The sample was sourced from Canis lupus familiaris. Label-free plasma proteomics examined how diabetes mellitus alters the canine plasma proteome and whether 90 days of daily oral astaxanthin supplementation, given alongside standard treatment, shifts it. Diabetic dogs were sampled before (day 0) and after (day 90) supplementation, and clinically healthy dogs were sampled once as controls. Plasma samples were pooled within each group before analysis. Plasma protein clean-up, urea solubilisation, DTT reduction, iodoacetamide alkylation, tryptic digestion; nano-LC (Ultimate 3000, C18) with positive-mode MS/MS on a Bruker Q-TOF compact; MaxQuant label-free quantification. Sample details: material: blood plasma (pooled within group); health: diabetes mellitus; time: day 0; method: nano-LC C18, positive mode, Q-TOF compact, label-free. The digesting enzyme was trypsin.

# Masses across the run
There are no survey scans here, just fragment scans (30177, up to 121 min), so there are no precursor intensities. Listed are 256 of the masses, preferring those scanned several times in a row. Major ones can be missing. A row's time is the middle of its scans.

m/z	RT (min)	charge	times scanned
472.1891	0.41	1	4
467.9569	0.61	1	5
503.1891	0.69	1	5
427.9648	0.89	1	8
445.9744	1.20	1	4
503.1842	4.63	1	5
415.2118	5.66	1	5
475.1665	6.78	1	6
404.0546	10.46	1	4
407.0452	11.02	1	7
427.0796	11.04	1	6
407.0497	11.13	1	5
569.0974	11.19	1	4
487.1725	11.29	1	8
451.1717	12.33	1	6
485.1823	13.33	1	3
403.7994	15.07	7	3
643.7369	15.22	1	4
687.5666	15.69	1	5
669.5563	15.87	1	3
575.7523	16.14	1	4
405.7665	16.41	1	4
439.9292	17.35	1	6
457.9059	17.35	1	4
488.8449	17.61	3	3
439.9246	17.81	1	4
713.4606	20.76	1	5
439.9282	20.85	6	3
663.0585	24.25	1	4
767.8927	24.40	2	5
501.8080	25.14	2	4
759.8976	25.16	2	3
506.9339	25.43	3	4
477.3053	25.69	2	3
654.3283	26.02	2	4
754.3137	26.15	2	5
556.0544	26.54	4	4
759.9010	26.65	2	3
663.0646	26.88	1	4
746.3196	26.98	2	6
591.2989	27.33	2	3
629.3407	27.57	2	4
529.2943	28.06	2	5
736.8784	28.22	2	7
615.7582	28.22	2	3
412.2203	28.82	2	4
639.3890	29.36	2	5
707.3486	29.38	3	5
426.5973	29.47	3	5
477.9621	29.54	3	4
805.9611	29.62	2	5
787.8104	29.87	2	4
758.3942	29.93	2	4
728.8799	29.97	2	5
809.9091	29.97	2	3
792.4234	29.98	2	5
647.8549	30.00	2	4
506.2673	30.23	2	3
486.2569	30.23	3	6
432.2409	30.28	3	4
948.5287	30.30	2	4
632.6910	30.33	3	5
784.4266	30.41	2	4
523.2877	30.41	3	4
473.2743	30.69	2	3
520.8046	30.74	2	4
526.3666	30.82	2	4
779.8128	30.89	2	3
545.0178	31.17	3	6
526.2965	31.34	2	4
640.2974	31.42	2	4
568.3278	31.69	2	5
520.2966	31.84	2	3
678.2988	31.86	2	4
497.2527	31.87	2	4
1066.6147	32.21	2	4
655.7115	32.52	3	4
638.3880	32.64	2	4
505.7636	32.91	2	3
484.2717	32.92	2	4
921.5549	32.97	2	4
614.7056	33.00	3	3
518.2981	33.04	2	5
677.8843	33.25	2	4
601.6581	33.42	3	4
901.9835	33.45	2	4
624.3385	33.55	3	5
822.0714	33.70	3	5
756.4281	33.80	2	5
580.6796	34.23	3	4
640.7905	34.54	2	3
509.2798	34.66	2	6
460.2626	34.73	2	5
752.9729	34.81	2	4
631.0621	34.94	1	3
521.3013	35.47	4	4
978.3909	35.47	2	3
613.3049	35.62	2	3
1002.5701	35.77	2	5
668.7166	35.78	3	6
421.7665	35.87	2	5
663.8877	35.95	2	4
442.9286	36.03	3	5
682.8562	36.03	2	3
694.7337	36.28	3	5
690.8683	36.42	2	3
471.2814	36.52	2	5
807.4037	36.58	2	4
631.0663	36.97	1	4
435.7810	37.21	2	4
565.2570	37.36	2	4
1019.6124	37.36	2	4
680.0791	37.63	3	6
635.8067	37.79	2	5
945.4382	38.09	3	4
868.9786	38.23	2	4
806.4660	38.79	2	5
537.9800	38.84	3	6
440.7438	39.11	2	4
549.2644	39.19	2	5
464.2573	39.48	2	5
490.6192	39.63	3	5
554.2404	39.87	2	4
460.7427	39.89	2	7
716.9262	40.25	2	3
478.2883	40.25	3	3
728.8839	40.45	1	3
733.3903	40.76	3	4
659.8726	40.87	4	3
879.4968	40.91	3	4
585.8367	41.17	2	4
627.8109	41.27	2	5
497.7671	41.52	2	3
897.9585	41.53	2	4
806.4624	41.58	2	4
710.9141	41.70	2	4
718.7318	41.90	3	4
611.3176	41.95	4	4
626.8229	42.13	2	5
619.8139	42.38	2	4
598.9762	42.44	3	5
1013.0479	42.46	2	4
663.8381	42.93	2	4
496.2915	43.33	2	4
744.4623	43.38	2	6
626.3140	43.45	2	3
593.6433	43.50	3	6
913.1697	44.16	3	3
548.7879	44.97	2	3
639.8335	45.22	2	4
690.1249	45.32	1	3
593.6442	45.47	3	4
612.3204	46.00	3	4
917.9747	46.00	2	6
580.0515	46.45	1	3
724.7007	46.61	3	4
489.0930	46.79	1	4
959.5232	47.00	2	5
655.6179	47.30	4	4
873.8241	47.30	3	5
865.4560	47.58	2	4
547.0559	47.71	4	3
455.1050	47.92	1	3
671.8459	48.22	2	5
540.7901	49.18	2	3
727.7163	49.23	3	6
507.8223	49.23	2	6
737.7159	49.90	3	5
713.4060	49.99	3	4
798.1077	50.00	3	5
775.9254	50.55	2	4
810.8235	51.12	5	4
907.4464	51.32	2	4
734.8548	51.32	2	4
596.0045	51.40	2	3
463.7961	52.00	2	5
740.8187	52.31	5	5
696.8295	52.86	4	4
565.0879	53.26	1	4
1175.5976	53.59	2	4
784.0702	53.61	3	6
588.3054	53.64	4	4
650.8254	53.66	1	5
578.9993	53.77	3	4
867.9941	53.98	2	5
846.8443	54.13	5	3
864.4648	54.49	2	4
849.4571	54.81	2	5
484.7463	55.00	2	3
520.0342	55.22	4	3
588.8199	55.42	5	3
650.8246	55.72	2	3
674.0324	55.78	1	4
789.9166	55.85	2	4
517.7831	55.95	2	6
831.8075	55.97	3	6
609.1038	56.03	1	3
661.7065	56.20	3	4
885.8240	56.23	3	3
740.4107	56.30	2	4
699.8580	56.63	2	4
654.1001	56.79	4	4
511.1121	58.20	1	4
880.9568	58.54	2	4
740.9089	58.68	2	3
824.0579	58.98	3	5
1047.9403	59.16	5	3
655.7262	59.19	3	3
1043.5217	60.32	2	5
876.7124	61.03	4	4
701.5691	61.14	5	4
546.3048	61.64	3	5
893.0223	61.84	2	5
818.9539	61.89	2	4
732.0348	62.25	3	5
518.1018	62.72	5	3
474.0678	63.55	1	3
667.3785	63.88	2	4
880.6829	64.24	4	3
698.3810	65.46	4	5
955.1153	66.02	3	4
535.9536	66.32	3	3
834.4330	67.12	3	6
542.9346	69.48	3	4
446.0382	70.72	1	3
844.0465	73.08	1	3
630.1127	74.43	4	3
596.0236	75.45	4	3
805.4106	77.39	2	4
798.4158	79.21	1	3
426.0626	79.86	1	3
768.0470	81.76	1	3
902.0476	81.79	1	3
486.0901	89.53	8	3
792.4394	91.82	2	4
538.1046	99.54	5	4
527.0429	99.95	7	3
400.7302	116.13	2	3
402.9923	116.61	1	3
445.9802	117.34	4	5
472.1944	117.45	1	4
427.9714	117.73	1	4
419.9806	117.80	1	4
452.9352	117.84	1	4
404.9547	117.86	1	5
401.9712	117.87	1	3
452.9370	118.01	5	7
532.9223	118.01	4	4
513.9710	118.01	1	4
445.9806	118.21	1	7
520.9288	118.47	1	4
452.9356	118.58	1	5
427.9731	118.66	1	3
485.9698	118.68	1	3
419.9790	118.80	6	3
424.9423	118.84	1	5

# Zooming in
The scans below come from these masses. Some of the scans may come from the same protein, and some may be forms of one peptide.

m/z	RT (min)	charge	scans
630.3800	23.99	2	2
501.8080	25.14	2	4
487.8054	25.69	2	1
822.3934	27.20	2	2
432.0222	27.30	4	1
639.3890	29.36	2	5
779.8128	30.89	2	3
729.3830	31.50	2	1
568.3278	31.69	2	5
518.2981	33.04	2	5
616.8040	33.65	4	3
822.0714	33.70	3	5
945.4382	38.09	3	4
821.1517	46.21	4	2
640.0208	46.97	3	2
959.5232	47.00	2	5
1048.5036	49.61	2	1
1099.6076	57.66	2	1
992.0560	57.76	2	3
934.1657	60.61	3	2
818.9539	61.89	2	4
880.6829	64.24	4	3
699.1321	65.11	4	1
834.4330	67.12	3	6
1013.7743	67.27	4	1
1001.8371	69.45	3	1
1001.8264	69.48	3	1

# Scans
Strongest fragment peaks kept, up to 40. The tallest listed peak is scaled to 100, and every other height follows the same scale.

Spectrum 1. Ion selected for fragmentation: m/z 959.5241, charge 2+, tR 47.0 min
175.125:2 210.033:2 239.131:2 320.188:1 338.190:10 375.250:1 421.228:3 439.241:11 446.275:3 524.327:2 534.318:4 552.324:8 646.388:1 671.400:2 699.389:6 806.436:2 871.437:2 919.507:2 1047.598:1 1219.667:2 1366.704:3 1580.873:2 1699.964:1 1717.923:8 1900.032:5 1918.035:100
Fragment matches: y_1 (175.125) | y_3 (375.250) | y_4 (446.275) | y_6 (646.388) | y_7 (806.436) | y_8 (919.507) | y_9 (1047.598) | y_9++ (524.327) | y_11 (1219.667) | y_12 (1366.704) | y_14 (1580.873) | y_15 (1717.923) | b_3 (338.190) | b_4 (439.241) | b_5 (552.324) | b_6 (699.389) | b_8 (871.437) | y_15-H2O (1699.964) | b_3-H2O (320.188) | b_4-H2O (421.228) | b_5-H2O (534.318) | a_6 (671.400) | precursor (1918.035)
Peptide call: SLHTLFGDKLC(cam)TVASLR (secure)

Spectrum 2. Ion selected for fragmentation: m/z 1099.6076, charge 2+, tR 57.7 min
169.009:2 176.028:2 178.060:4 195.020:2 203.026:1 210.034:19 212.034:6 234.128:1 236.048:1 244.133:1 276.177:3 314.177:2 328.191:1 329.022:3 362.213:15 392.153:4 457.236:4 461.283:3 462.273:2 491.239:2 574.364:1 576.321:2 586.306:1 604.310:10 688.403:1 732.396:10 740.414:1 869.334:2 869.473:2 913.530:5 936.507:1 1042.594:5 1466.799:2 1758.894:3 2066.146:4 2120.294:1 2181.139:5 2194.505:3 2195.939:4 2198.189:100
Fragment matches: y_3 (362.213) | y_4 (461.283) | y_5 (574.364) | y_6 (688.403) | y_8 (913.530) | y_9 (1042.594) | y_13 (1466.799) | b_3 (328.191) | b_4 (457.236) | b_5 (604.310) | b_6 (732.396) | b_15++ (869.473) | b_18 (2066.146) | b_5-H2O (586.306) | precursor (2198.189) | DEF internal (392.153)
Peptide call: VLDEFKPLVDEPQNLVKTN (secure)

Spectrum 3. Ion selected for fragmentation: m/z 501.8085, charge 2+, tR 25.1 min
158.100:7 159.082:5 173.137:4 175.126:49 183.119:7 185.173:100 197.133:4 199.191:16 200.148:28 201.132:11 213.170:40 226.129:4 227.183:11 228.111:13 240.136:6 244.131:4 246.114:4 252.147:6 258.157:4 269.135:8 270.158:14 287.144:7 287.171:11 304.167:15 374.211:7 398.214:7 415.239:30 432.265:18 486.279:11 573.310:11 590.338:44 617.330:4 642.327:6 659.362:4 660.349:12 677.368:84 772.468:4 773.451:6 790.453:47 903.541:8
Fragment matches: y_2 (304.167) | y_3 (432.265) | y_5 (590.338) | y_6 (677.368) | y_7 (790.453) | y_8 (903.541) | y_3-NH3 (415.239) | y_4-NH3 (486.279) | y_5-NH3 (573.310) | y_6-H2O (659.362) | y_6-NH3 (660.349) | SA internal (159.082) | LL internal (227.183) | SSA internal (246.114) | SAK internal (287.171) | SSAK internal (374.211)
Peptide call: VLLSSAKER (secure)

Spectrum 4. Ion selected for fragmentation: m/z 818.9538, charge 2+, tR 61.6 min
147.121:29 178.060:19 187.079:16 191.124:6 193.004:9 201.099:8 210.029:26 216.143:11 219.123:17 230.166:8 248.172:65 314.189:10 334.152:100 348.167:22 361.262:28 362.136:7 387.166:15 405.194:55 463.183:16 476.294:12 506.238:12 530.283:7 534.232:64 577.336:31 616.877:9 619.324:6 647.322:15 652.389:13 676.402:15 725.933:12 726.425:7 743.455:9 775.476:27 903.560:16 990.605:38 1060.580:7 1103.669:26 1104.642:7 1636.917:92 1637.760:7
Fragment matches: y_1 (147.121) | y_2 (248.172) | y_3 (361.262) | y_4 (476.294) | y_5 (577.336) | y_6 (676.402) | y_7 (775.476) | y_8 (903.560) | y_9 (990.605) | y_10 (1103.669) | y_11++ (616.877) | y_12++ (652.389) | y_13++ (725.933) | b_2 (187.079) | b_3 (334.152) | b_4 (405.194) | b_5 (534.232) | b_6 (647.322) | b_10 (1060.580) | b_4-H2O (387.166) | a_5 (506.238) | a_6 (619.324) | precursor (1636.917) | SK internal (216.143) | FAE internal (348.167) | y_13++ isotope (726.425)
Peptide call: ADFAEISKVVTDLTK (secure)

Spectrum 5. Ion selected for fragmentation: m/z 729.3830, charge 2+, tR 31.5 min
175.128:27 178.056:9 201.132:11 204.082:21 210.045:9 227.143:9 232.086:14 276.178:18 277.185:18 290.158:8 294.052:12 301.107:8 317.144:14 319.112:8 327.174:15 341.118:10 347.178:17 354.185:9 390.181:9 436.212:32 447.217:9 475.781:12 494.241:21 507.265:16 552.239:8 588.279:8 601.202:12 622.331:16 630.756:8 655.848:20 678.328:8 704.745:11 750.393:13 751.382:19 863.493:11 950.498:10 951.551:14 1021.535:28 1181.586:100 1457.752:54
Fragment matches: y_1 (175.128) | y_2 (290.158) | y_3 (347.178) | y_4 (494.241) | y_5 (622.331) | y_6 (750.393) | y_7 (863.493) | y_8 (950.498) | y_9 (1021.535) | y_10 (1181.586) | b_2 (276.178) | b_3 (436.212) | b_6++ (354.185) | C(cam)AS internal (319.112)
Peptide call: FKC(cam)ASLQKFGDR selected as M+1 (secure)

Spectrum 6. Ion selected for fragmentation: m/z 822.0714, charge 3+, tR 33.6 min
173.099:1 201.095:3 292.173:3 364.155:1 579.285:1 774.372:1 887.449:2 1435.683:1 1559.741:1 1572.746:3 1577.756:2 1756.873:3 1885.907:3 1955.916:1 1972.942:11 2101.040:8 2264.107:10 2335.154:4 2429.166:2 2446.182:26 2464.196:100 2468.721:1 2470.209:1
Fragment matches: y_6 (774.372) | y_7 (887.449) | y_11 (1435.683) | y_12 (1572.746) | y_14 (1756.873) | y_15 (1885.907) | y_16 (1972.942) | y_17 (2101.040) | y_18 (2264.107) | y_19 (2335.154) | b_3 (364.155) | b_5 (579.285) | b_13 (1577.756) | y_16-NH3 (1955.916) | b_13-H2O (1559.741) | precursor (2464.196)
Peptide call: EAYKSEIAHRYNDLGEEHFR (secure)

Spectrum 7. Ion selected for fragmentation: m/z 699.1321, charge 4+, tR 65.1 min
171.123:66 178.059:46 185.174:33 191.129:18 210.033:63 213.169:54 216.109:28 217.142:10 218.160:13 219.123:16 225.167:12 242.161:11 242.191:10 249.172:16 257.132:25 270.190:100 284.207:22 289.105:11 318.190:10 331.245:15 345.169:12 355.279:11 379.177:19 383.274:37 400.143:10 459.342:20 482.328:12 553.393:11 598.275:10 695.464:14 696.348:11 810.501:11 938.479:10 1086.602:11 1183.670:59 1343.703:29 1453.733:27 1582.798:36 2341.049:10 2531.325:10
Fragment matches: y_2 (218.160) | y_3 (331.245) | y_4 (459.342) | y_6 (695.464) | y_7 (810.501) | y_9 (1086.602) | y_10 (1183.670) | y_11 (1343.703) | y_15++ (938.479) | b_2 (171.123) | b_3 (270.190) | b_4 (383.274) | b_5 (482.328) | b_6 (553.393) | y_12-H2O (1453.733) | y_13-NH3 (1582.798) | a_3 (242.191) | a_4 (355.279) | QQ internal (257.132) | LVA internal (284.207) | QC(cam) internal (289.105) | VAF internal (318.190)
Peptide call: GLVLVAFSQYLQQC(cam)PFEDHVKLAK selected as M+3 (probable) or GLVLVAFSQ(deam)YLQQC(cam)PFEDHVKLAK selected as M+2 (outside chance)
Either deamidation, or the instrument picked a heavier isotope.

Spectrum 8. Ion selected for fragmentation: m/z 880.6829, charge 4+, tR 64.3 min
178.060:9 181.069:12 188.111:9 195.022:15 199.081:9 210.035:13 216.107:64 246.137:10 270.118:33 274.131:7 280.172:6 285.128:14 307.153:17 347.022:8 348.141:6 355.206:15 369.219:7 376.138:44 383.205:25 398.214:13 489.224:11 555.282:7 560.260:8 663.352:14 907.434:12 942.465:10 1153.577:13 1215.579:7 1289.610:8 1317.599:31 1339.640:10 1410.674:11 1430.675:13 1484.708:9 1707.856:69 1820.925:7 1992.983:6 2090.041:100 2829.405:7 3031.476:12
Fragment matches: y_2 (307.153) | y_5 (663.352) | y_7 (907.434) | y_9 (1153.577) | y_11 (1339.640) | y_12 (1410.674) | y_15 (1707.856) | y_16 (1820.925) | y_18 (1992.983) | y_19 (2090.041) | y_27 (3031.476) | b_2 (216.107) | b_3 (376.138) | b_4 (489.224) | b_5 (560.260) | b_11 (1317.599) | b_12 (1430.675) | y_22-NH3++ (1215.579) | b_27-NH3++ (1484.708) | a_2 (188.111) | a_3 (348.141) | a_11 (1289.610) | PGD internal (270.118) | C(cam)L internal (274.131) | PSLA internal (369.219) | LPGD internal (383.205) | PSLAAD internal (555.282)
Peptide call: SQC(cam)LAEVERDELPGDLPSLAADFVEDKEVC(cam)K (probable)

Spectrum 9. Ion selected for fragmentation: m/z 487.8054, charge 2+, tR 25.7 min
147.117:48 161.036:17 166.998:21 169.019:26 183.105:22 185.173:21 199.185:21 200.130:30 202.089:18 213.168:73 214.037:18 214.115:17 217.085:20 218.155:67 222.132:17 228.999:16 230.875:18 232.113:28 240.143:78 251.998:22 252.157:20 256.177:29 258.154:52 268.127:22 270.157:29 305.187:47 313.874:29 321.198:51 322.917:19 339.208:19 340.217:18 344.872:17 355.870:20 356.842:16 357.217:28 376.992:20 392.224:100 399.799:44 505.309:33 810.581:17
Fragment matches: y_1 (147.117) | y_2 (218.155) | y_3 (305.187) | y_4 (392.224) | y_5 (505.309) | b_2 (258.154) | b_3 (357.217) | b_2-H2O (240.143) | b_3-H2O (339.208)
Peptide call: EKVLLSSAK (secure)

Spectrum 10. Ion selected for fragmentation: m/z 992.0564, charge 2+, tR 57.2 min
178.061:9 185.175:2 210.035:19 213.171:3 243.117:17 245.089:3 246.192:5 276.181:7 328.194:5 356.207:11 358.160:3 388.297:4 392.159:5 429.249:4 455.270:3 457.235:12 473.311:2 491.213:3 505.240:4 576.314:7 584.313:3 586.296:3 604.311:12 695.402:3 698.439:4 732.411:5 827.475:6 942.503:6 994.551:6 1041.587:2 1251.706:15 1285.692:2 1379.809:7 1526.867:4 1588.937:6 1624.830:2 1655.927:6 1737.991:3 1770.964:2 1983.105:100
Against scan 2, this peptide measures about 215.10 Da lighter. Recurring here: scan 2's b_3, b_4, b_5 and b_6. Shifted by that mass: that scan's y_6 to 473.311 (y_4 here), y_8 to 698.439 (y_6 here), y_9 to 827.475 (y_7 here), y_13 to 1251.706 (y_11 here).
Fragment matches: y_2 (246.192) | y_4 (473.311) | y_6 (698.439) | y_7 (827.475) | y_11 (1251.706) | y_12 (1379.809) | y_13 (1526.867) | y_14 (1655.927) | y_15 (1770.964) | b_2 (213.171) | b_3 (328.194) | b_4 (457.235) | b_5 (604.311) | b_6 (732.411) | b_8 (942.503) | b_9 (1041.587) | b_11 (1285.692) | b_14 (1624.830) | b_15 (1737.991) | b_5-H2O (586.296) | a_2 (185.175) | a_5 (576.314) | precursor (1983.105) | LDE internal (358.160) | QNLV internal (455.270) | LDEF internal (505.240)
Peptide call: VLDEFKPLVDEPQNLVK (secure)

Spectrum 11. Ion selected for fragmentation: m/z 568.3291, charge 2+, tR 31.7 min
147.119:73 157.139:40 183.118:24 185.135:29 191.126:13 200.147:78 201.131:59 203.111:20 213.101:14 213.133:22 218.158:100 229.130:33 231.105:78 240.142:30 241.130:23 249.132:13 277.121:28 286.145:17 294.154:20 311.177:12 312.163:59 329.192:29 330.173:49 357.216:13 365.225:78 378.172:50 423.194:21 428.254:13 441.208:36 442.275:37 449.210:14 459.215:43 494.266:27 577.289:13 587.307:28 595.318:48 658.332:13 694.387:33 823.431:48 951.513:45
Fragment matches: y_1 (147.119) | y_2 (218.158) | y_3 (365.225) | y_4 (494.266) | y_5 (595.318) | y_6 (694.387) | y_7 (823.431) | y_8 (951.513) | b_2 (185.135) | b_4 (442.275) | y_2-H2O (200.147) | y_2-NH3 (201.131) | a_2 (157.139) | AKE-H2O internal (311.177) | EVT-H2O internal (312.163) | AKE internal (329.192) | EVT internal (330.173) | KEV internal (357.216) | TEF internal (378.172) | AKEV internal (428.254) | TEFA internal (449.210) | EVTE internal (459.215)
Peptide call: LAKEVTEFAK (secure)

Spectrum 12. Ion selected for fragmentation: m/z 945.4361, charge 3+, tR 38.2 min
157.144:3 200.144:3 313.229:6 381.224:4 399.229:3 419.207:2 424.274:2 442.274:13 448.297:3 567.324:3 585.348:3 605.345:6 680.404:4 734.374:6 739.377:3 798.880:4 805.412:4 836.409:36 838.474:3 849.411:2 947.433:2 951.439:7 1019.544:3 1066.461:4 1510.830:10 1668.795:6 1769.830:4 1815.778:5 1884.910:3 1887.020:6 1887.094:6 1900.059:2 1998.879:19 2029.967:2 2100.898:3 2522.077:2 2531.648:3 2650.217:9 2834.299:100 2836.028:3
Fragment matches: y_3 (381.224) | y_6 (739.377) | y_7 (836.409) | y_8 (951.439) | y_9 (1066.461) | y_15 (1815.778) | y_17 (2029.967) | y_18 (2100.898) | y_21 (2522.077) | y_22 (2650.217) | b_3 (313.229) | b_4 (442.274) | b_5 (605.345) | b_6 (734.374) | b_7 (805.412) | b_9 (1019.544) | b_13++ (798.880) | b_17 (1998.879) | y_2-H2O (200.144) | b_4-H2O (424.274) | precursor (2834.299)
Peptide call: LAKEYEATLEKC(cam)C(cam)ATDDPPTC(cam)YAK (secure)

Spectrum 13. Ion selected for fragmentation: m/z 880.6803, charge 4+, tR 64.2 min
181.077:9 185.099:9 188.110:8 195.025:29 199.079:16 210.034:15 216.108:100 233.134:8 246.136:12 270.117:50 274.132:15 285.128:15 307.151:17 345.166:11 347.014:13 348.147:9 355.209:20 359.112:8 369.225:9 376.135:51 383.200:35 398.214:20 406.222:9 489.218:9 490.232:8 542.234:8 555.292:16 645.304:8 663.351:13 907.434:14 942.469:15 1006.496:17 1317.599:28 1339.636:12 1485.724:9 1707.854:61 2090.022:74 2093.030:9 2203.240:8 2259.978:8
Same precursor as scan 8 and at about the same time. Recurring here: scan 8's b_4, b_11, y_2, y_5, y_7, y_11, y_15 and y_19.
Fragment matches: y_2 (307.151) | y_3 (406.222) | y_5 (663.351) | y_7 (907.434) | y_8 (1006.496) | y_11 (1339.636) | y_15 (1707.854) | y_19 (2090.022) | b_2 (216.108) | b_3 (376.135) | b_4 (489.218) | b_11 (1317.599) | b_2-NH3 (199.079) | b_3-NH3 (359.112) | b_5-H2O (542.234) | b_19-NH3 (2093.030) | a_2 (188.110) | a_3 (348.147) | PS internal (185.099) | PGD internal (270.117) | C(cam)LA internal (345.166) | PSLA internal (369.225) | LPGD internal (383.200) | PSLAAD internal (555.292)
Peptide call: SQC(cam)LAEVERDELPGDLPSLAADFVEDKEVC(cam)K (probable)

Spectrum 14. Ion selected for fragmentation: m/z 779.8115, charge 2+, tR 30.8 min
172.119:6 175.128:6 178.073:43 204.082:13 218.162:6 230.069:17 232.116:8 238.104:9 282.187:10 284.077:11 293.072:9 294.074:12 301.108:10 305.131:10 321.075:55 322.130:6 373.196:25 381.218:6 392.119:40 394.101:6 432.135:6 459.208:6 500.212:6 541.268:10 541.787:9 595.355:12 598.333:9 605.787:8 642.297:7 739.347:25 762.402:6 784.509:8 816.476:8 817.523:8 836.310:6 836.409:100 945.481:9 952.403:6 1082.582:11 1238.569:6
Fragment matches: y_3 (381.218) | y_4 (541.268) | y_5 (642.297) | y_6 (739.347) | y_7 (836.409) | y_11 (1238.569) | b_2 (321.075) | b_3 (392.119) | a_2 (293.072)
Peptide call: C(cam)C(cam)ATDDPPTC(cam)YAK (secure)

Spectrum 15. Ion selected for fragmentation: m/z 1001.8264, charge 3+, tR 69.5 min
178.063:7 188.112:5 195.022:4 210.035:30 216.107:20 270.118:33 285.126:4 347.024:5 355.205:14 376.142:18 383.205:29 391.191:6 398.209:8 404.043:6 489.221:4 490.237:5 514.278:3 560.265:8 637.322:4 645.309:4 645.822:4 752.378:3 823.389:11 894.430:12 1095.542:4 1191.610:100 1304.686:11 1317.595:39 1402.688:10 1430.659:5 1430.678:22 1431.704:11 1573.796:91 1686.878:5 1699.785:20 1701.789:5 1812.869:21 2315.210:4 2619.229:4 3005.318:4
Relative to scan 13, this peptide measures about 516.23 Da lighter. Recurring here: scan 13's b_2, b_3, b_4 and b_11. Moved by the same mass: scan 13's y_7 to 391.191 (y_3 here), y_11 to 823.389 (y_7 here), y_15 to 1191.610 (y_11 here), y_19 to 1573.796 (y_15 here).
Fragment matches: y_3 (391.191) | y_5 (637.322) | y_6 (752.378) | y_7 (823.389) | y_8 (894.430) | y_11 (1191.610) | y_12 (1304.686) | y_15 (1573.796) | y_16 (1686.878) | y_21 (2315.210) | b_2 (216.107) | b_3 (376.142) | b_4 (489.221) | b_5 (560.265) | b_11 (1317.595) | b_12 (1430.659) | b_15 (1699.785) | b_16 (1812.869) | y_13-NH3 (1402.688) | a_2 (188.112)
Peptide call: SQC(cam)LAEVERDELPGDLPSLAADFVEDK (secure)

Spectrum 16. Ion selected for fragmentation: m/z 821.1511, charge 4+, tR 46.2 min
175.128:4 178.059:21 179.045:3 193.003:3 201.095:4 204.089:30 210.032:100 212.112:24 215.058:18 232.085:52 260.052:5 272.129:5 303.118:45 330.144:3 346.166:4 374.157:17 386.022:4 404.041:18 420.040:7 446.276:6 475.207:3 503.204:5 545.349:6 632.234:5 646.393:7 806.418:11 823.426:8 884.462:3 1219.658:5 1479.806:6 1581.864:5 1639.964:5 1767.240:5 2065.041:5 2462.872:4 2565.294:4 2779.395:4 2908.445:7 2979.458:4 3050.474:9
Against scan 1, this peptide measures about 1363.54 Da heavier. Shared peaks include that scan's y_4, y_6, y_7 and y_11.
Fragment matches: y_4 (446.276) | y_5 (545.349) | y_6 (646.393) | y_7 (806.418) | y_11 (1219.658) | y_13 (1479.806) | y_25 (2779.395) | y_26 (2908.445) | y_27 (2979.458) | y_28 (3050.474) | b_2 (232.085) | b_3 (303.118) | b_4 (374.157) | b_5 (503.204) | b_6 (632.234) | a_2 (204.089) | a_5 (475.207) | AAE internal (272.129) | SGAN internal (330.144)
Peptide call: AC(cam)AAEESGANC(cam)DKSLHTLFGDKLC(cam)TVASLR (probable)

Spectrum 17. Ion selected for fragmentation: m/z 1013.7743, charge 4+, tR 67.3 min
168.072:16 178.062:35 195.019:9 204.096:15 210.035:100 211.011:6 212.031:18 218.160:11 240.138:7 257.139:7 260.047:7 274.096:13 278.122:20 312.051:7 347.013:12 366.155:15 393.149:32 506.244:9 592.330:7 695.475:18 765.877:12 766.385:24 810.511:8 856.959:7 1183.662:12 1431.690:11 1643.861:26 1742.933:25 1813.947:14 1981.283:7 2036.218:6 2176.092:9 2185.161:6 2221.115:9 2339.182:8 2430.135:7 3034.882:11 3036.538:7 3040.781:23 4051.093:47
Fragment matches: y_2 (218.160) | y_6 (695.475) | y_7 (810.511) | y_10 (1183.662) | y_10++ (592.330) | y_14++ (856.959) | b_2 (278.122) | b_3 (393.149) | b_4 (506.244) | b_12 (1431.690) | b_13++ (765.877) | b_14 (1643.861) | b_15 (1742.933) | b_16 (1813.947) | b_19 (2176.092) | b_20 (2339.182) | y_18-NH3 (2221.115) | precursor (4051.093) | b_13++ isotope (766.385)
Peptide call: YNDLGEEHFRGLVLVAFSQYLQQC(cam)PFEDHVKLAK selected as M+1 (probable)

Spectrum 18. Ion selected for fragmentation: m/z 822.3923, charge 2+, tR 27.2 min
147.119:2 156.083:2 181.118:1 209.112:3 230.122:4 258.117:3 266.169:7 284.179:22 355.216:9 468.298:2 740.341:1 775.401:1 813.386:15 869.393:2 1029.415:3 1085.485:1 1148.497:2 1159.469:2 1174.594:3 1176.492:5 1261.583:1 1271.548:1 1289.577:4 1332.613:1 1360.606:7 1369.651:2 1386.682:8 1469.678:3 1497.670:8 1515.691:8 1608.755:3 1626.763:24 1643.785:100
Fragment matches: y_1 (147.119) | y_2 (284.179) | y_3 (355.216) | y_4 (468.298) | y_6 (775.401) | y_9 (1174.594) | y_11 (1386.682) | y_12 (1515.691) | b_2 (258.117) | b_6 (740.341) | b_7 (869.393) | b_8 (1029.415) | b_9 (1176.492) | b_10 (1289.577) | b_11 (1360.606) | b_12 (1497.670) | y_2-H2O (266.169) | y_11-NH3 (1369.651) | b_9-NH3 (1159.469) | b_10-H2O (1271.548) | a_2 (230.122) | a_9 (1148.497) | a_10 (1261.583) | a_11 (1332.613) | a_12 (1469.678) | precursor-H2O++ (813.386) | precursor (1643.785)
Peptide call: QEPDRNEC(cam)FLAHK (secure)

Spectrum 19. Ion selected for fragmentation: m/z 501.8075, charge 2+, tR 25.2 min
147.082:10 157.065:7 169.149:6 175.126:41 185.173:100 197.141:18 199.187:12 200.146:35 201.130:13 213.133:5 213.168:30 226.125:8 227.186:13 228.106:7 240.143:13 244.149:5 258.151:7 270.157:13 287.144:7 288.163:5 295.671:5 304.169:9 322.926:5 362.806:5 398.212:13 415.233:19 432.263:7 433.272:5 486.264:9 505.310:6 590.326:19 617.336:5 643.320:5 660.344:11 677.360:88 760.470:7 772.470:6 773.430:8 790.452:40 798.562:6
Same precursor as scan 3 and at about the same time. Recurring here: scan 3's y_2, y_3, y_5, y_6 and y_7.
Fragment matches: y_1 (175.126) | y_2 (304.169) | y_3 (432.263) | y_5 (590.326) | y_5++ (295.671) | y_6 (677.360) | y_7 (790.452) | b_2 (213.168) | y_2-NH3 (287.144) | y_3-NH3 (415.233) | y_4-NH3 (486.264) | y_6-NH3 (660.344) | y_7-H2O (772.470) | y_7-NH3 (773.430) | a_2 (185.173) | AK internal (200.146) | LS internal (201.130) | KE-H2O internal (240.143) | KE internal (258.151) | LSS internal (288.163)
Peptide call: VLLSSAKER (secure)

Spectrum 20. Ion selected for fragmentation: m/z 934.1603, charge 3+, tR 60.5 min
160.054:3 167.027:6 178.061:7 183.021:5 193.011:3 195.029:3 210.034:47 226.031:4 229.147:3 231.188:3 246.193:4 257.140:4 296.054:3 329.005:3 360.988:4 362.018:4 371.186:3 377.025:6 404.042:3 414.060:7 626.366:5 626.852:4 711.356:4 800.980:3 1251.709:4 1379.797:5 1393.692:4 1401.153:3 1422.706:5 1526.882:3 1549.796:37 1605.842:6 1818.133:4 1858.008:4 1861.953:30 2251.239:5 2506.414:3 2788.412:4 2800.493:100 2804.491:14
Compared with scan 10, the neutral mass is about 817.36 Da heavier. Recurring here: scan 10's y_11, y_12 and y_13. Shifted by that mass: scan 10's b_6 to 1549.796 (b_13 here).
Fragment matches: y_11 (1251.709) | y_11++ (626.366) | y_12 (1379.797) | y_13 (1526.882) | b_12++ (711.356) | b_13 (1549.796) | precursor (2800.493)
Peptide call: PPTC(cam)YAKVLDEFKPLVDEPQNLVK (uncertain)

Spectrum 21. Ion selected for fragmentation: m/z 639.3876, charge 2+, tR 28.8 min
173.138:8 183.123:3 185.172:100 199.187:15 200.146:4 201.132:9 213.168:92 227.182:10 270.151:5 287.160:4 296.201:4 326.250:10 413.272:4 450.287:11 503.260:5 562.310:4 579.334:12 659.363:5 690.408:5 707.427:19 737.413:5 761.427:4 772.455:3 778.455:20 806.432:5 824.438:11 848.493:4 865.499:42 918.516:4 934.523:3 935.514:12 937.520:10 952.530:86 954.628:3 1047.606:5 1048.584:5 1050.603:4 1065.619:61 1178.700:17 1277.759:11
Compared with scan 3, the neutral mass is about 275.16 Da heavier. Shifted by that mass: scan 3's y_2 to 579.334 (y_4 here), y_3 to 707.427 (y_5 here), y_5 to 865.499 (y_7 here), y_6 to 952.530 (y_8 here), y_7 to 1065.619 (y_9 here).
Fragment matches: y_3 (450.287) | y_4 (579.334) | y_5 (707.427) | y_6 (778.455) | y_7 (865.499) | y_8 (952.530) | y_9 (1065.619) | y_10 (1178.700) | b_3 (326.250) | y_4-NH3 (562.310) | y_5-NH3 (690.408) | y_6-NH3 (761.427) | y_8-H2O (934.523) | y_8-NH3 (935.514) | y_9-H2O (1047.606) | y_9-NH3 (1048.584) | precursor (1277.759) | LL-CO internal (199.187) | LL internal (227.182)
Peptide call: VLLSSAKERFK (secure)

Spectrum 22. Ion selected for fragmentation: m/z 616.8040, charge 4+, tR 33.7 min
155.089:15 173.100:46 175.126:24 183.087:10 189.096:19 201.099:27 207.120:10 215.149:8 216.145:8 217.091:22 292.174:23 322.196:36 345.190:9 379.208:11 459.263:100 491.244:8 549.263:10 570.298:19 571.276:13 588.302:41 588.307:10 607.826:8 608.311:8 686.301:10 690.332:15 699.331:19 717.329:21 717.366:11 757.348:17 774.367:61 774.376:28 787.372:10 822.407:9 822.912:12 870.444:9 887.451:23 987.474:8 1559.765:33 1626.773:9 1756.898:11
Same neutral mass as scan 6, in a different charge state and at about the same time. Recurring here: that scan's y_6, y_7 and y_14.
Fragment matches: y_1 (175.126) | y_2 (322.196) | y_3 (459.263) | y_4 (588.302) | y_5 (717.329) | y_6 (774.367) | y_7 (887.451) | y_13++ (822.407) | y_14 (1756.898) | y_4-H2O (570.298) | y_4-NH3 (571.276) | y_5-H2O (699.331) | y_6-NH3 (757.348) | y_7-NH3 (870.444) | y_13-NH3 (1626.773) | b_6-H2O (690.332) | b_13-H2O (1559.765) | a_2 (173.100) | SE-CO internal (189.096) | SE internal (217.091) | YK internal (292.174) | KSE internal (345.190) | YKS internal (379.208) | y_13++ isotope (822.912)
Peptide call: EAYKSEIAHRYNDLGEEHFR (probable)

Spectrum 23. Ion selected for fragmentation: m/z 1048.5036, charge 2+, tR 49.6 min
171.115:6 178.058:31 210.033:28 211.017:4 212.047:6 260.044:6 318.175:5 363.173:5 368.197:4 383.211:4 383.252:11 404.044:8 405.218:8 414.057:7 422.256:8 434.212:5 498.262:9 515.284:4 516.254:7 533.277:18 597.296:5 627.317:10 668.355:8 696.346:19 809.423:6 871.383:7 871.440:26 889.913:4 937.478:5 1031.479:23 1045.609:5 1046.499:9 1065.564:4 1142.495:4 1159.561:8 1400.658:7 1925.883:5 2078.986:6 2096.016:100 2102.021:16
Fragment matches: y_3 (383.252) | y_4 (498.262) | y_5 (627.317) | y_7 (871.440) | y_8 (1031.479) | y_8++ (516.254) | y_9 (1159.561) | y_11 (1400.658) | y_14++ (889.913) | y_15 (1925.883) | b_2 (171.115) | b_3 (318.175) | b_4 (405.218) | b_5 (533.277) | b_6 (696.346) | b_7 (809.423) | b_8 (937.478) | b_9 (1065.564) | y_9-NH3 (1142.495) | b_5-H2O (515.284) | a_6 (668.355) | precursor (2096.016) | FSQ internal (363.173) | AFSQ internal (434.212)
Peptide call: VAFSQYLQQC(cam)PFEDHVK (secure)

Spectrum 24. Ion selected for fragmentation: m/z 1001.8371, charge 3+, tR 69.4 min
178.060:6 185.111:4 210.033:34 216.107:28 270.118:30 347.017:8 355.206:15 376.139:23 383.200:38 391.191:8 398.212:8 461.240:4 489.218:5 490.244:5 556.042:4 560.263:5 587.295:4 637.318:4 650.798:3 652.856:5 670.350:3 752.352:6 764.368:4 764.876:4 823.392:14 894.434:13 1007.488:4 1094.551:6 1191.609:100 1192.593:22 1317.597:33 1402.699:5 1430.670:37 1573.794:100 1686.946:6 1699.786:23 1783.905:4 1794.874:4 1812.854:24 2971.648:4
The same precursor as scan 15 and at about the same time. Shared peaks include that scan's b_15, b_16, y_3, y_5, y_7, y_8, y_11 and y_15.
Fragment matches: y_3 (391.191) | y_4 (490.244) | y_5 (637.318) | y_6 (752.352) | y_7 (823.392) | y_8 (894.434) | y_10 (1094.551) | y_11 (1191.609) | y_12++ (652.856) | y_15 (1573.794) | b_2 (216.107) | b_3 (376.139) | b_4 (489.218) | b_5 (560.263) | b_11 (1317.597) | b_12 (1430.670) | b_13++ (764.368) | b_15 (1699.786) | b_16 (1812.854) | y_11-H2O++ (587.295) | y_13-NH3 (1402.699) | b_11-NH3++ (650.798) | b_16-H2O (1794.874) | LPGD internal (383.200) | b_13++ isotope (764.876) | y_11 isotope (1192.593)
Peptide call: SQC(cam)LAEVERDELPGDLPSLAADFVEDK (probable)

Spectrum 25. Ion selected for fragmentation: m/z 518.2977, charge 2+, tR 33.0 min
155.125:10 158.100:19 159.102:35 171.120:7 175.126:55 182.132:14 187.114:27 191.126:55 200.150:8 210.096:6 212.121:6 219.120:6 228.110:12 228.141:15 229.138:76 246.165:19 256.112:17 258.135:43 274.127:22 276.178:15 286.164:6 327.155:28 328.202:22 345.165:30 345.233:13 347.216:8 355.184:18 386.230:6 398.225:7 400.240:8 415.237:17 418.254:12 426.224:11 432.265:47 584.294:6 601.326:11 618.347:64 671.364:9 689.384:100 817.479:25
Fragment matches: y_1 (175.126) | y_2 (246.165) | y_3 (345.233) | y_4 (432.265) | y_5 (618.347) | y_6 (689.384) | y_7 (817.479) | b_2 (219.120) | b_3 (347.216) | b_4 (418.254) | y_1-NH3 (158.100) | y_2-NH3 (229.138) | y_3-NH3 (328.202) | y_4-NH3 (415.237) | y_5-NH3 (601.326) | y_6-H2O (671.364) | b_4-H2O (400.240) | a_2 (191.126) | VA internal (171.120) | SV internal (187.114) | WS-H2O internal (256.112) | WS internal (274.127) | FK internal (276.178) | AWS-H2O internal (327.155) | AWS internal (345.165) | KAW internal (386.230)
Peptide call: AFKAWSVAR (secure)

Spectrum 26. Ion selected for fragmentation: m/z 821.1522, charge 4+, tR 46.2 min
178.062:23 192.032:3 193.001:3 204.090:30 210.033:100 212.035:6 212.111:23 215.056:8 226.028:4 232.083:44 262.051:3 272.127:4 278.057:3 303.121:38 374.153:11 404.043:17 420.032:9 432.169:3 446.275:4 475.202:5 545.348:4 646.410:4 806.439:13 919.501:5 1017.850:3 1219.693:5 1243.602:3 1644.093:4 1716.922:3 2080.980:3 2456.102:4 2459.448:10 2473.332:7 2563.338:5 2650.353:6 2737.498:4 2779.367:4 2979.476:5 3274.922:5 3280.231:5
The same precursor as scan 16 and at about the same time. The peaks in common include scan 16's b_2, b_3, b_4, y_4, y_5, y_25 and y_27.
Fragment matches: y_4 (446.275) | y_5 (545.348) | y_6 (646.410) | y_7 (806.439) | y_8 (919.501) | y_11 (1219.693) | y_23 (2563.338) | y_24 (2650.353) | y_25 (2779.367) | y_27 (2979.476) | b_2 (232.083) | b_3 (303.121) | b_4 (374.153) | a_2 (204.090) | AAE internal (272.127) | C(cam)AAE internal (432.169)
Peptide call: AC(cam)AAEESGANC(cam)DKSLHTLFGDKLC(cam)TVASLR (probable)

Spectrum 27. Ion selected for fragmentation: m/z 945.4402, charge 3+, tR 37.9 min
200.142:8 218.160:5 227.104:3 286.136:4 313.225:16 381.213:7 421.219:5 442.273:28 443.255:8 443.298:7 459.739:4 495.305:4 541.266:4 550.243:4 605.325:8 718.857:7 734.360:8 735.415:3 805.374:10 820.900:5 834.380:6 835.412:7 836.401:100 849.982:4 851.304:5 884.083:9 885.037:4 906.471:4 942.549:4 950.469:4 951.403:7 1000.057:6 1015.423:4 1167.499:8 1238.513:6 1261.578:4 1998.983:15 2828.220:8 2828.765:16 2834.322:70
Same precursor as scan 12 and at about the same time. Recurring here: scan 12's b_3, b_4, b_6 and y_7.
Fragment matches: y_3 (381.213) | y_7 (836.401) | y_8 (951.403) | y_10 (1167.499) | y_11 (1238.513) | y_17++ (1015.423) | y_21++ (1261.578) | b_3 (313.225) | b_4 (442.273) | b_5 (605.325) | b_6 (734.360) | b_8 (906.471) | b_12++ (718.857) | b_14++ (834.380) | y_2-H2O (200.142) | KEYE internal (550.243)
Peptide call: LAKEYEATLEKC(cam)C(cam)ATDDPPTC(cam)YAK (secure)

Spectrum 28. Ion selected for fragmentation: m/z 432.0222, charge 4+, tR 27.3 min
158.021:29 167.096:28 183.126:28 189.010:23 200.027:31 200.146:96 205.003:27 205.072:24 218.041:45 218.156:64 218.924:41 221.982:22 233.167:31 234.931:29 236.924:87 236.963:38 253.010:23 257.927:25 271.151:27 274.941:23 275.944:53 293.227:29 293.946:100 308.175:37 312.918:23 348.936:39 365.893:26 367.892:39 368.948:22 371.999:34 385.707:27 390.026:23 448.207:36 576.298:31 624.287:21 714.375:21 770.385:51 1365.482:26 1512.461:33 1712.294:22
Fragment matches: none
Peptide call: unidentified

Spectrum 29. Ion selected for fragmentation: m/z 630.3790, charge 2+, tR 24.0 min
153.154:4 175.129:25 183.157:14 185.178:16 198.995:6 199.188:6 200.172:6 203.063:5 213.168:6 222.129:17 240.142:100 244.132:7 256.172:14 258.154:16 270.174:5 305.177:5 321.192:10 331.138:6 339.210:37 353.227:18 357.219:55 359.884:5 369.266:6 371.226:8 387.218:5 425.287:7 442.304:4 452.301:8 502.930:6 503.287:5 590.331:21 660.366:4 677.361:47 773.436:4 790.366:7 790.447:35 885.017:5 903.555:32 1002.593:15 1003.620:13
Relative to scan 3, the neutral mass is about 257.14 Da heavier. Shared peaks include scan 3's y_5, y_6, y_7 and y_8.
Fragment matches: y_4 (503.287) | y_5 (590.331) | y_6 (677.361) | y_7 (790.447) | y_8 (903.555) | y_9 (1002.593) | b_2 (258.154) | b_3 (357.219) | y_7-NH3 (773.436) | y_7-NH3++ (387.218) | b_2-H2O (240.142) | b_3-H2O (339.210) | b_4-H2O (452.301)
Peptide call: EKVLLSSAKER (secure)

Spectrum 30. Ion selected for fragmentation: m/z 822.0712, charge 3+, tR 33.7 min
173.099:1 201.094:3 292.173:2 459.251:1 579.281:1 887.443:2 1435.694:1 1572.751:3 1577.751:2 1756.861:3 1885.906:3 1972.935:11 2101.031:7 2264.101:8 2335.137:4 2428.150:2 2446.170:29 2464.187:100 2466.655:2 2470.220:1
Same precursor as scan 6 and at about the same time. The peaks in common include scan 6's y_11, y_12, y_14, y_15, y_16, y_17, y_18 and y_19.
Fragment matches: y_3 (459.251) | y_7 (887.443) | y_11 (1435.694) | y_12 (1572.751) | y_14 (1756.861) | y_15 (1885.906) | y_16 (1972.935) | y_17 (2101.031) | y_18 (2264.101) | y_19 (2335.137) | b_5 (579.281) | b_13 (1577.751) | precursor (2464.187)
Peptide call: EAYKSEIAHRYNDLGEEHFR (secure)

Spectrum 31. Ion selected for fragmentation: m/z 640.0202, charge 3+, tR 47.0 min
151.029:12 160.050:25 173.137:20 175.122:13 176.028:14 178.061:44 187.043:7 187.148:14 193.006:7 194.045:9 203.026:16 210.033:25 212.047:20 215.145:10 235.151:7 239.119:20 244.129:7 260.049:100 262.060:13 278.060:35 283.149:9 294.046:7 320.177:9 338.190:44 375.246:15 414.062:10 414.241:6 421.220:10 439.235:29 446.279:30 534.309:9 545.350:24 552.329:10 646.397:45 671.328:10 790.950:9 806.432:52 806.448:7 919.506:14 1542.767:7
Same neutral mass as scan 1, at another charge and at about the same time. Recurring here: scan 1's b_4, b_5, y_1, y_3, y_4, y_6, y_7 and y_8.
Fragment matches: y_1 (175.122) | y_3 (375.246) | y_4 (446.279) | y_5 (545.350) | y_6 (646.397) | y_7 (806.432) | y_8 (919.506) | y_14++ (790.950) | b_3 (338.190) | b_4 (439.235) | b_5 (552.329) | b_3-H2O (320.177) | b_4-H2O (421.220) | b_5-H2O (534.309) | a_2 (173.137) | TL-CO internal (187.148) | TL internal (215.145) | HT internal (239.119) | DK internal (244.129) | GDKL internal (414.241)
Peptide call: SLHTLFGDKLC(cam)TVASLR (secure)

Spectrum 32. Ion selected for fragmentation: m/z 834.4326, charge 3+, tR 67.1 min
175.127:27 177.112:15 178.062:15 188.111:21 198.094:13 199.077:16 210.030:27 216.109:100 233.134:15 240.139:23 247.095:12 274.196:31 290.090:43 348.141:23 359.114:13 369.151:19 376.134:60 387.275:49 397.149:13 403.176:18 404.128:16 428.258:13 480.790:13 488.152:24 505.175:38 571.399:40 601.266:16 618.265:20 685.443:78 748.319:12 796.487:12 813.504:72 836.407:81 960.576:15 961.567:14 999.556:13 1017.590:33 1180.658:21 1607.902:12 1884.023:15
Fragment matches: y_2 (274.196) | y_3 (387.275) | y_5 (571.399) | y_6 (685.443) | y_7 (813.504) | y_8 (960.576) | y_8++ (480.790) | y_9 (1017.590) | y_10 (1180.658) | y_14 (1607.902) | y_16 (1884.023) | b_3 (376.134) | b_4 (505.175) | b_5 (618.265) | y_7-NH3 (796.487) | b_2-NH3 (199.077) | b_4-NH3 (488.152) | a_3 (348.141) | C(cam)EL internal (403.176) | NC(cam)E internal (404.128) | EKLG internal (428.258) | y_8 isotope (961.567)
Peptide call: TNC(cam)ELFEKLGEYGFQNALLVR (secure)

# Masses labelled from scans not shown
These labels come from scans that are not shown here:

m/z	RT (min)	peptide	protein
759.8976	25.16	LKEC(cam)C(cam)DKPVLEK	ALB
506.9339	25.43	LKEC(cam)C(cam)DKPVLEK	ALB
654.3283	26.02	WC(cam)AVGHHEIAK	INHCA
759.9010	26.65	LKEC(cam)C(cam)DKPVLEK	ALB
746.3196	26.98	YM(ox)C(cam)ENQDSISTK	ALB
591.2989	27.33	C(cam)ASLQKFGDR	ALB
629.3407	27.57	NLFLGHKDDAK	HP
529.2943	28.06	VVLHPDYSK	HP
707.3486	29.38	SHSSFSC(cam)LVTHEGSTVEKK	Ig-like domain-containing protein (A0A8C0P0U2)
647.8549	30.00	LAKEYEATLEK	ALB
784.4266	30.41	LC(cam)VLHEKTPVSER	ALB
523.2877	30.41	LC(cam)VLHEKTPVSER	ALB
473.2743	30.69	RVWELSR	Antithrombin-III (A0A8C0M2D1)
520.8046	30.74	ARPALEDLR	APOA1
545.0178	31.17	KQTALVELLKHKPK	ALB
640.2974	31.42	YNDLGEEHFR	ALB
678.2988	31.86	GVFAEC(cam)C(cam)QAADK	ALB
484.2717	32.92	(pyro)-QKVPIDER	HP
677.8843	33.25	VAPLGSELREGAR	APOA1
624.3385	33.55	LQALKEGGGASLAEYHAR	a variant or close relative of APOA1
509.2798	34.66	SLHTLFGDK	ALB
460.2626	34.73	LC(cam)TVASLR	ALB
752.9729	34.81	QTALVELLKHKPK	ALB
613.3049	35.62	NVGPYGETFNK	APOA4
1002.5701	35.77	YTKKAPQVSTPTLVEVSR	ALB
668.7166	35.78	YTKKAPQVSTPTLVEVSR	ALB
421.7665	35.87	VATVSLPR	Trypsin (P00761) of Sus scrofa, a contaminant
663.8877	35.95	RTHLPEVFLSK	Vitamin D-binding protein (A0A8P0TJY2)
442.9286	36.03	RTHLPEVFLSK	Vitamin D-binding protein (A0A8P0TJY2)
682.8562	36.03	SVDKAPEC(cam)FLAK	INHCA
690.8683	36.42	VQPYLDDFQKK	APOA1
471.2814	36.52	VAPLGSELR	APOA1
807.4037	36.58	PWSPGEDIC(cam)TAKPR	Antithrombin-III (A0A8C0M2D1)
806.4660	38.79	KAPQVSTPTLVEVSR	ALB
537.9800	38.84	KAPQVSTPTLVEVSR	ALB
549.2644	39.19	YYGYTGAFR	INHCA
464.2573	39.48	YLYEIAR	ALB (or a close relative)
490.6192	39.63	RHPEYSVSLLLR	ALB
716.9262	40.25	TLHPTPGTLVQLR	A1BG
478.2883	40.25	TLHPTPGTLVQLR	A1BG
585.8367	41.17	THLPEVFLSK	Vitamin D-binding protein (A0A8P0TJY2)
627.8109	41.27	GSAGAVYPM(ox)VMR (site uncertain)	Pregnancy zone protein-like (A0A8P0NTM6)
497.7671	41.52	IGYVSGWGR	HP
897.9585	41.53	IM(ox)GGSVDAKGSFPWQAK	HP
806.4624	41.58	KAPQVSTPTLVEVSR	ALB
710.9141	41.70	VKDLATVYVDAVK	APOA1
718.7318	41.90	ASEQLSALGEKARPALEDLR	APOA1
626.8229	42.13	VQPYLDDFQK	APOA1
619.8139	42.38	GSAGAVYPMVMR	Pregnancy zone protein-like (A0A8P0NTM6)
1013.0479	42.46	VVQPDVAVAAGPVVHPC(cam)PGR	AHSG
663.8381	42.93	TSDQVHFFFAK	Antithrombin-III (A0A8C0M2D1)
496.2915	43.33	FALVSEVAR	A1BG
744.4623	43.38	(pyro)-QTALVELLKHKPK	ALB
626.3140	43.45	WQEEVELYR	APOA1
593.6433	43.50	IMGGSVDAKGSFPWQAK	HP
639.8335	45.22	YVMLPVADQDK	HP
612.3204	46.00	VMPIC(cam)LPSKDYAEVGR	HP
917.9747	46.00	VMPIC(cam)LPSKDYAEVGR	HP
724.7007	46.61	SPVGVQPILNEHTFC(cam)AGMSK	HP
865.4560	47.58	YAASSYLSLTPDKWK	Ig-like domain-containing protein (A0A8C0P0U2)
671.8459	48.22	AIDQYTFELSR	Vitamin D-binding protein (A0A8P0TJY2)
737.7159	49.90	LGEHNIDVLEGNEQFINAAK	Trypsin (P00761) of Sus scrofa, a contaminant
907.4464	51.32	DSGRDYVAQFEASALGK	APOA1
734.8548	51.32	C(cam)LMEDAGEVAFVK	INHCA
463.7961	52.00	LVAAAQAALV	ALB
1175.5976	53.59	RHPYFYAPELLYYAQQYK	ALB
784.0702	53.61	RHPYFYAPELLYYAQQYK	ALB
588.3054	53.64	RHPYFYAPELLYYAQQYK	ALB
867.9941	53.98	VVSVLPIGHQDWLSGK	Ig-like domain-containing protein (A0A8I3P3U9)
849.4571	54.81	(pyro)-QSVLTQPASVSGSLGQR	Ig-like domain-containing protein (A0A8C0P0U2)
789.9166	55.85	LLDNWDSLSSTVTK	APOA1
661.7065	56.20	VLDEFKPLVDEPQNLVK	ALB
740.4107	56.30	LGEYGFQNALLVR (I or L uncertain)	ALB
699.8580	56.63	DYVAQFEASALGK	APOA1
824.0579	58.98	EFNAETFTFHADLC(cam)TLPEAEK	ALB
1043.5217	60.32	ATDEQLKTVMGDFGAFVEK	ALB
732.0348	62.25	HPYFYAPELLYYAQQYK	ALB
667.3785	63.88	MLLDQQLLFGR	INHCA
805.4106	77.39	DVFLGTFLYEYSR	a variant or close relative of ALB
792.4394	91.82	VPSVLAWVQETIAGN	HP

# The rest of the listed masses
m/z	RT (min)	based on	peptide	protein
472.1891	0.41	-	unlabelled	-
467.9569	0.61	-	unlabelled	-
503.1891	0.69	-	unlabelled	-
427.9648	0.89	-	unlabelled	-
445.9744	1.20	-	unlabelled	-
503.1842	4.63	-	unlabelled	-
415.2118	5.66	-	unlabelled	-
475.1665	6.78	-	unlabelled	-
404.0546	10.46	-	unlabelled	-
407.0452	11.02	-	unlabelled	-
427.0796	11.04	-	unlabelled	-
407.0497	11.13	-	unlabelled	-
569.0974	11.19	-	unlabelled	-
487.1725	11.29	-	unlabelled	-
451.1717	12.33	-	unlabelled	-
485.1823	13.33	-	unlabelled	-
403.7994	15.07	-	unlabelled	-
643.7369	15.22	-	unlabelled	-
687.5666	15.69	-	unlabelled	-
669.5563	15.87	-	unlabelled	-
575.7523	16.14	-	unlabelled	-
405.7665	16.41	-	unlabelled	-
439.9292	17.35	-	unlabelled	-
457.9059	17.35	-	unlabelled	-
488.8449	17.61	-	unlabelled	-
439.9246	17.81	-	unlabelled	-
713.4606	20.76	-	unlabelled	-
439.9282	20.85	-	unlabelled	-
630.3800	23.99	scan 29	EKVLLSSAKER	ALB
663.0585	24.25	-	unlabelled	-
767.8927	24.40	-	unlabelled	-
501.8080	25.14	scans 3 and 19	VLLSSAKER	ALB
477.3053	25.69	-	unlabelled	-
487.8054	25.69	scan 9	EKVLLSSAK	ALB
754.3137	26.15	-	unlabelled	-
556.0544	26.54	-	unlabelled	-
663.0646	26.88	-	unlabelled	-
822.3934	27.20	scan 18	QEPDRNEC(cam)FLAHK	ALB
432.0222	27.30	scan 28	unlabelled	-
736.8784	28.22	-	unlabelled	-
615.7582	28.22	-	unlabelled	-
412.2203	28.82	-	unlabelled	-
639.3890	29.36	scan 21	VLLSSAKERFK	ALB
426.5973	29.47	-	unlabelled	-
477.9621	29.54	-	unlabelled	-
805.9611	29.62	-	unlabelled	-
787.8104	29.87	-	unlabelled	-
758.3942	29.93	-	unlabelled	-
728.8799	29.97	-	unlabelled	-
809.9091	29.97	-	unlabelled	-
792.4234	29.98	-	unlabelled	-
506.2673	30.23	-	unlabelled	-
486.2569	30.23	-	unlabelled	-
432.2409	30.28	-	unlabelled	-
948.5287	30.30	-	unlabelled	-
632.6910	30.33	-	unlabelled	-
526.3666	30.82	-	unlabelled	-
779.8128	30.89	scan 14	C(cam)C(cam)ATDDPPTC(cam)YAK	ALB
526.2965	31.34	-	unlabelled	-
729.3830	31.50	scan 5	FKC(cam)ASLQKFGDR selected as M+1	ALB
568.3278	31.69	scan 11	LAKEVTEFAK	ALB
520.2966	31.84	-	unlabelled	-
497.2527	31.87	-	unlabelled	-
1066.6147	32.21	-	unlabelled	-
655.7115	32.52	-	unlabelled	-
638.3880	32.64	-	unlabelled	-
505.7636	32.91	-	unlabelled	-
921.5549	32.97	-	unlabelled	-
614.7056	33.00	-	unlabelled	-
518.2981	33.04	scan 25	AFKAWSVAR	ALB
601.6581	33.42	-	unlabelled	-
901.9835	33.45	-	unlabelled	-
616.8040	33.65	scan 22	EAYKSEIAHRYNDLGEEHFR	ALB
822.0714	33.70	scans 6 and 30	EAYKSEIAHRYNDLGEEHFR	ALB
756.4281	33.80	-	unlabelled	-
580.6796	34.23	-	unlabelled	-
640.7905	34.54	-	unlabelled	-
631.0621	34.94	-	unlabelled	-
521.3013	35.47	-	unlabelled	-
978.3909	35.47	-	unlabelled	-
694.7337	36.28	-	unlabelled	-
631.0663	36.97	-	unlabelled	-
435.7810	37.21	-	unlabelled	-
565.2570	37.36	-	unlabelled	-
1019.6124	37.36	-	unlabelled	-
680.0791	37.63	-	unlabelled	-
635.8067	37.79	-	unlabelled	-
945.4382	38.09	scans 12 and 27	LAKEYEATLEKC(cam)C(cam)ATDDPPTC(cam)YAK	ALB
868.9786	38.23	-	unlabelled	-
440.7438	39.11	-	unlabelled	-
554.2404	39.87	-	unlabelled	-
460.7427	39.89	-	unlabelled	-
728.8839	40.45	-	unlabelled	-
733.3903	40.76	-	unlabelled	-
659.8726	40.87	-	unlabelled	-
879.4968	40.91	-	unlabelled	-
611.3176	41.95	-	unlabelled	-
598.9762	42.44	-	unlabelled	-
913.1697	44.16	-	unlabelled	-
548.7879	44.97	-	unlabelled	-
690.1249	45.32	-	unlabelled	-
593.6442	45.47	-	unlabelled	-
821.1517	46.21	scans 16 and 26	AC(cam)AAEESGANC(cam)DKSLHTLFGDKLC(cam)TVASLR	ALB
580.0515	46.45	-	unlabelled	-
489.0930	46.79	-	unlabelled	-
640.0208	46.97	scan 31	SLHTLFGDKLC(cam)TVASLR	ALB
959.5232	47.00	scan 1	SLHTLFGDKLC(cam)TVASLR	ALB
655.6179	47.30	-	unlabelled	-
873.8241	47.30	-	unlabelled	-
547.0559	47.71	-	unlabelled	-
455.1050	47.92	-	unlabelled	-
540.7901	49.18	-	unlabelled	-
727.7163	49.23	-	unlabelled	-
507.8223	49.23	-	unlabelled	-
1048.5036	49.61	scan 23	VAFSQYLQQC(cam)PFEDHVK	ALB
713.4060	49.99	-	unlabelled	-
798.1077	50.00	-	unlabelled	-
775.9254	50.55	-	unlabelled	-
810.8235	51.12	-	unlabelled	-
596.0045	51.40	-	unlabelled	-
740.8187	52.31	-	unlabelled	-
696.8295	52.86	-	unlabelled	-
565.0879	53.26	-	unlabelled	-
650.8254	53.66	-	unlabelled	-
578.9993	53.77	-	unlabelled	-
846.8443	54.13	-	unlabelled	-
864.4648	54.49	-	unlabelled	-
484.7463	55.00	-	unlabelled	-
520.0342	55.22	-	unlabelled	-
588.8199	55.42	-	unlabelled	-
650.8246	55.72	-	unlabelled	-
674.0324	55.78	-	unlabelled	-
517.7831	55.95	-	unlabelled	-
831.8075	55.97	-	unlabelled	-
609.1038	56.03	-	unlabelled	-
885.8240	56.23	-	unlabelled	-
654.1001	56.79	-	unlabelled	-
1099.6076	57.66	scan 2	VLDEFKPLVDEPQNLVKTN	ALB
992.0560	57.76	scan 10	VLDEFKPLVDEPQNLVK	ALB
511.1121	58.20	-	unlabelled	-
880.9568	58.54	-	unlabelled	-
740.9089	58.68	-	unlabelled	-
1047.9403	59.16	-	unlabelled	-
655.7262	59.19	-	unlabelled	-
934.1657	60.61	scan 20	PPTC(cam)YAKVLDEFKPLVDEPQNLVK (uncertain)	ALB, if the peptide is right
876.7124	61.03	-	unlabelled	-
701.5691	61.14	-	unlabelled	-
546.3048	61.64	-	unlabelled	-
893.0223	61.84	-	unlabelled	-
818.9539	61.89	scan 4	ADFAEISKVVTDLTK	ALB
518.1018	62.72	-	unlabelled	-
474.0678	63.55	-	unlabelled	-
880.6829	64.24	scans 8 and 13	SQC(cam)LAEVERDELPGDLPSLAADFVEDKEVC(cam)K	ALB
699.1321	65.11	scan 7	GLVLVAFSQYLQQC(cam)PFEDHVKLAK selected as M+3	ALB
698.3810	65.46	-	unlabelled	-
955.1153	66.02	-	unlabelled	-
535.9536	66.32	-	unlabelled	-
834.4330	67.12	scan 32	TNC(cam)ELFEKLGEYGFQNALLVR	ALB
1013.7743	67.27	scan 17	YNDLGEEHFRGLVLVAFSQYLQQC(cam)PFEDHVKLAK selected as M+1	ALB
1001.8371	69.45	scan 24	SQC(cam)LAEVERDELPGDLPSLAADFVEDK	ALB
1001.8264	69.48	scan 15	SQC(cam)LAEVERDELPGDLPSLAADFVEDK	ALB
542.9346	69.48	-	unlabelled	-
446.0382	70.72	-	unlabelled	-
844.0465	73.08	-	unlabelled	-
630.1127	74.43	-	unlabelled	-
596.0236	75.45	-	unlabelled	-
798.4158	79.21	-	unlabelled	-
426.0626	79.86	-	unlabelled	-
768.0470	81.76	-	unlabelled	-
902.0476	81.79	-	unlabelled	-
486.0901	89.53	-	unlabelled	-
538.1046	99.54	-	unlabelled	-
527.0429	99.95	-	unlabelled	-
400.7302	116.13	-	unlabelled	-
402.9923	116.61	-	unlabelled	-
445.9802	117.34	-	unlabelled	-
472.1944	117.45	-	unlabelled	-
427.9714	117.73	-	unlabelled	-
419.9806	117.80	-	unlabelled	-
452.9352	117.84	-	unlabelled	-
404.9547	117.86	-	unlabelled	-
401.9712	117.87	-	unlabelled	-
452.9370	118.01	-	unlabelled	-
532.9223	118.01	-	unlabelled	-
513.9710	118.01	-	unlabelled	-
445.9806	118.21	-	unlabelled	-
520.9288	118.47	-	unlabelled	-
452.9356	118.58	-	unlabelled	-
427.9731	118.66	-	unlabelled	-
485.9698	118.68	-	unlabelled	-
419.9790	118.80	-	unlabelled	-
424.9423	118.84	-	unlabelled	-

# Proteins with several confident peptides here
- Scans 1, 2, 3, 4, 5, 6, 7, 8, 9, 10, 11, 12, 13, 14, 15, 16, 17, 18, 19, 21, 22, 23, 24, 25, 26, 27, 29, 30, 31 and 32: 22 peptides of Albumin (ALB, P49822). These scans cover residues 25-105, 118-130, 211-242, 250-264, 311-341 and 373-434 of its 608 residues. Scan 20 may belong here too.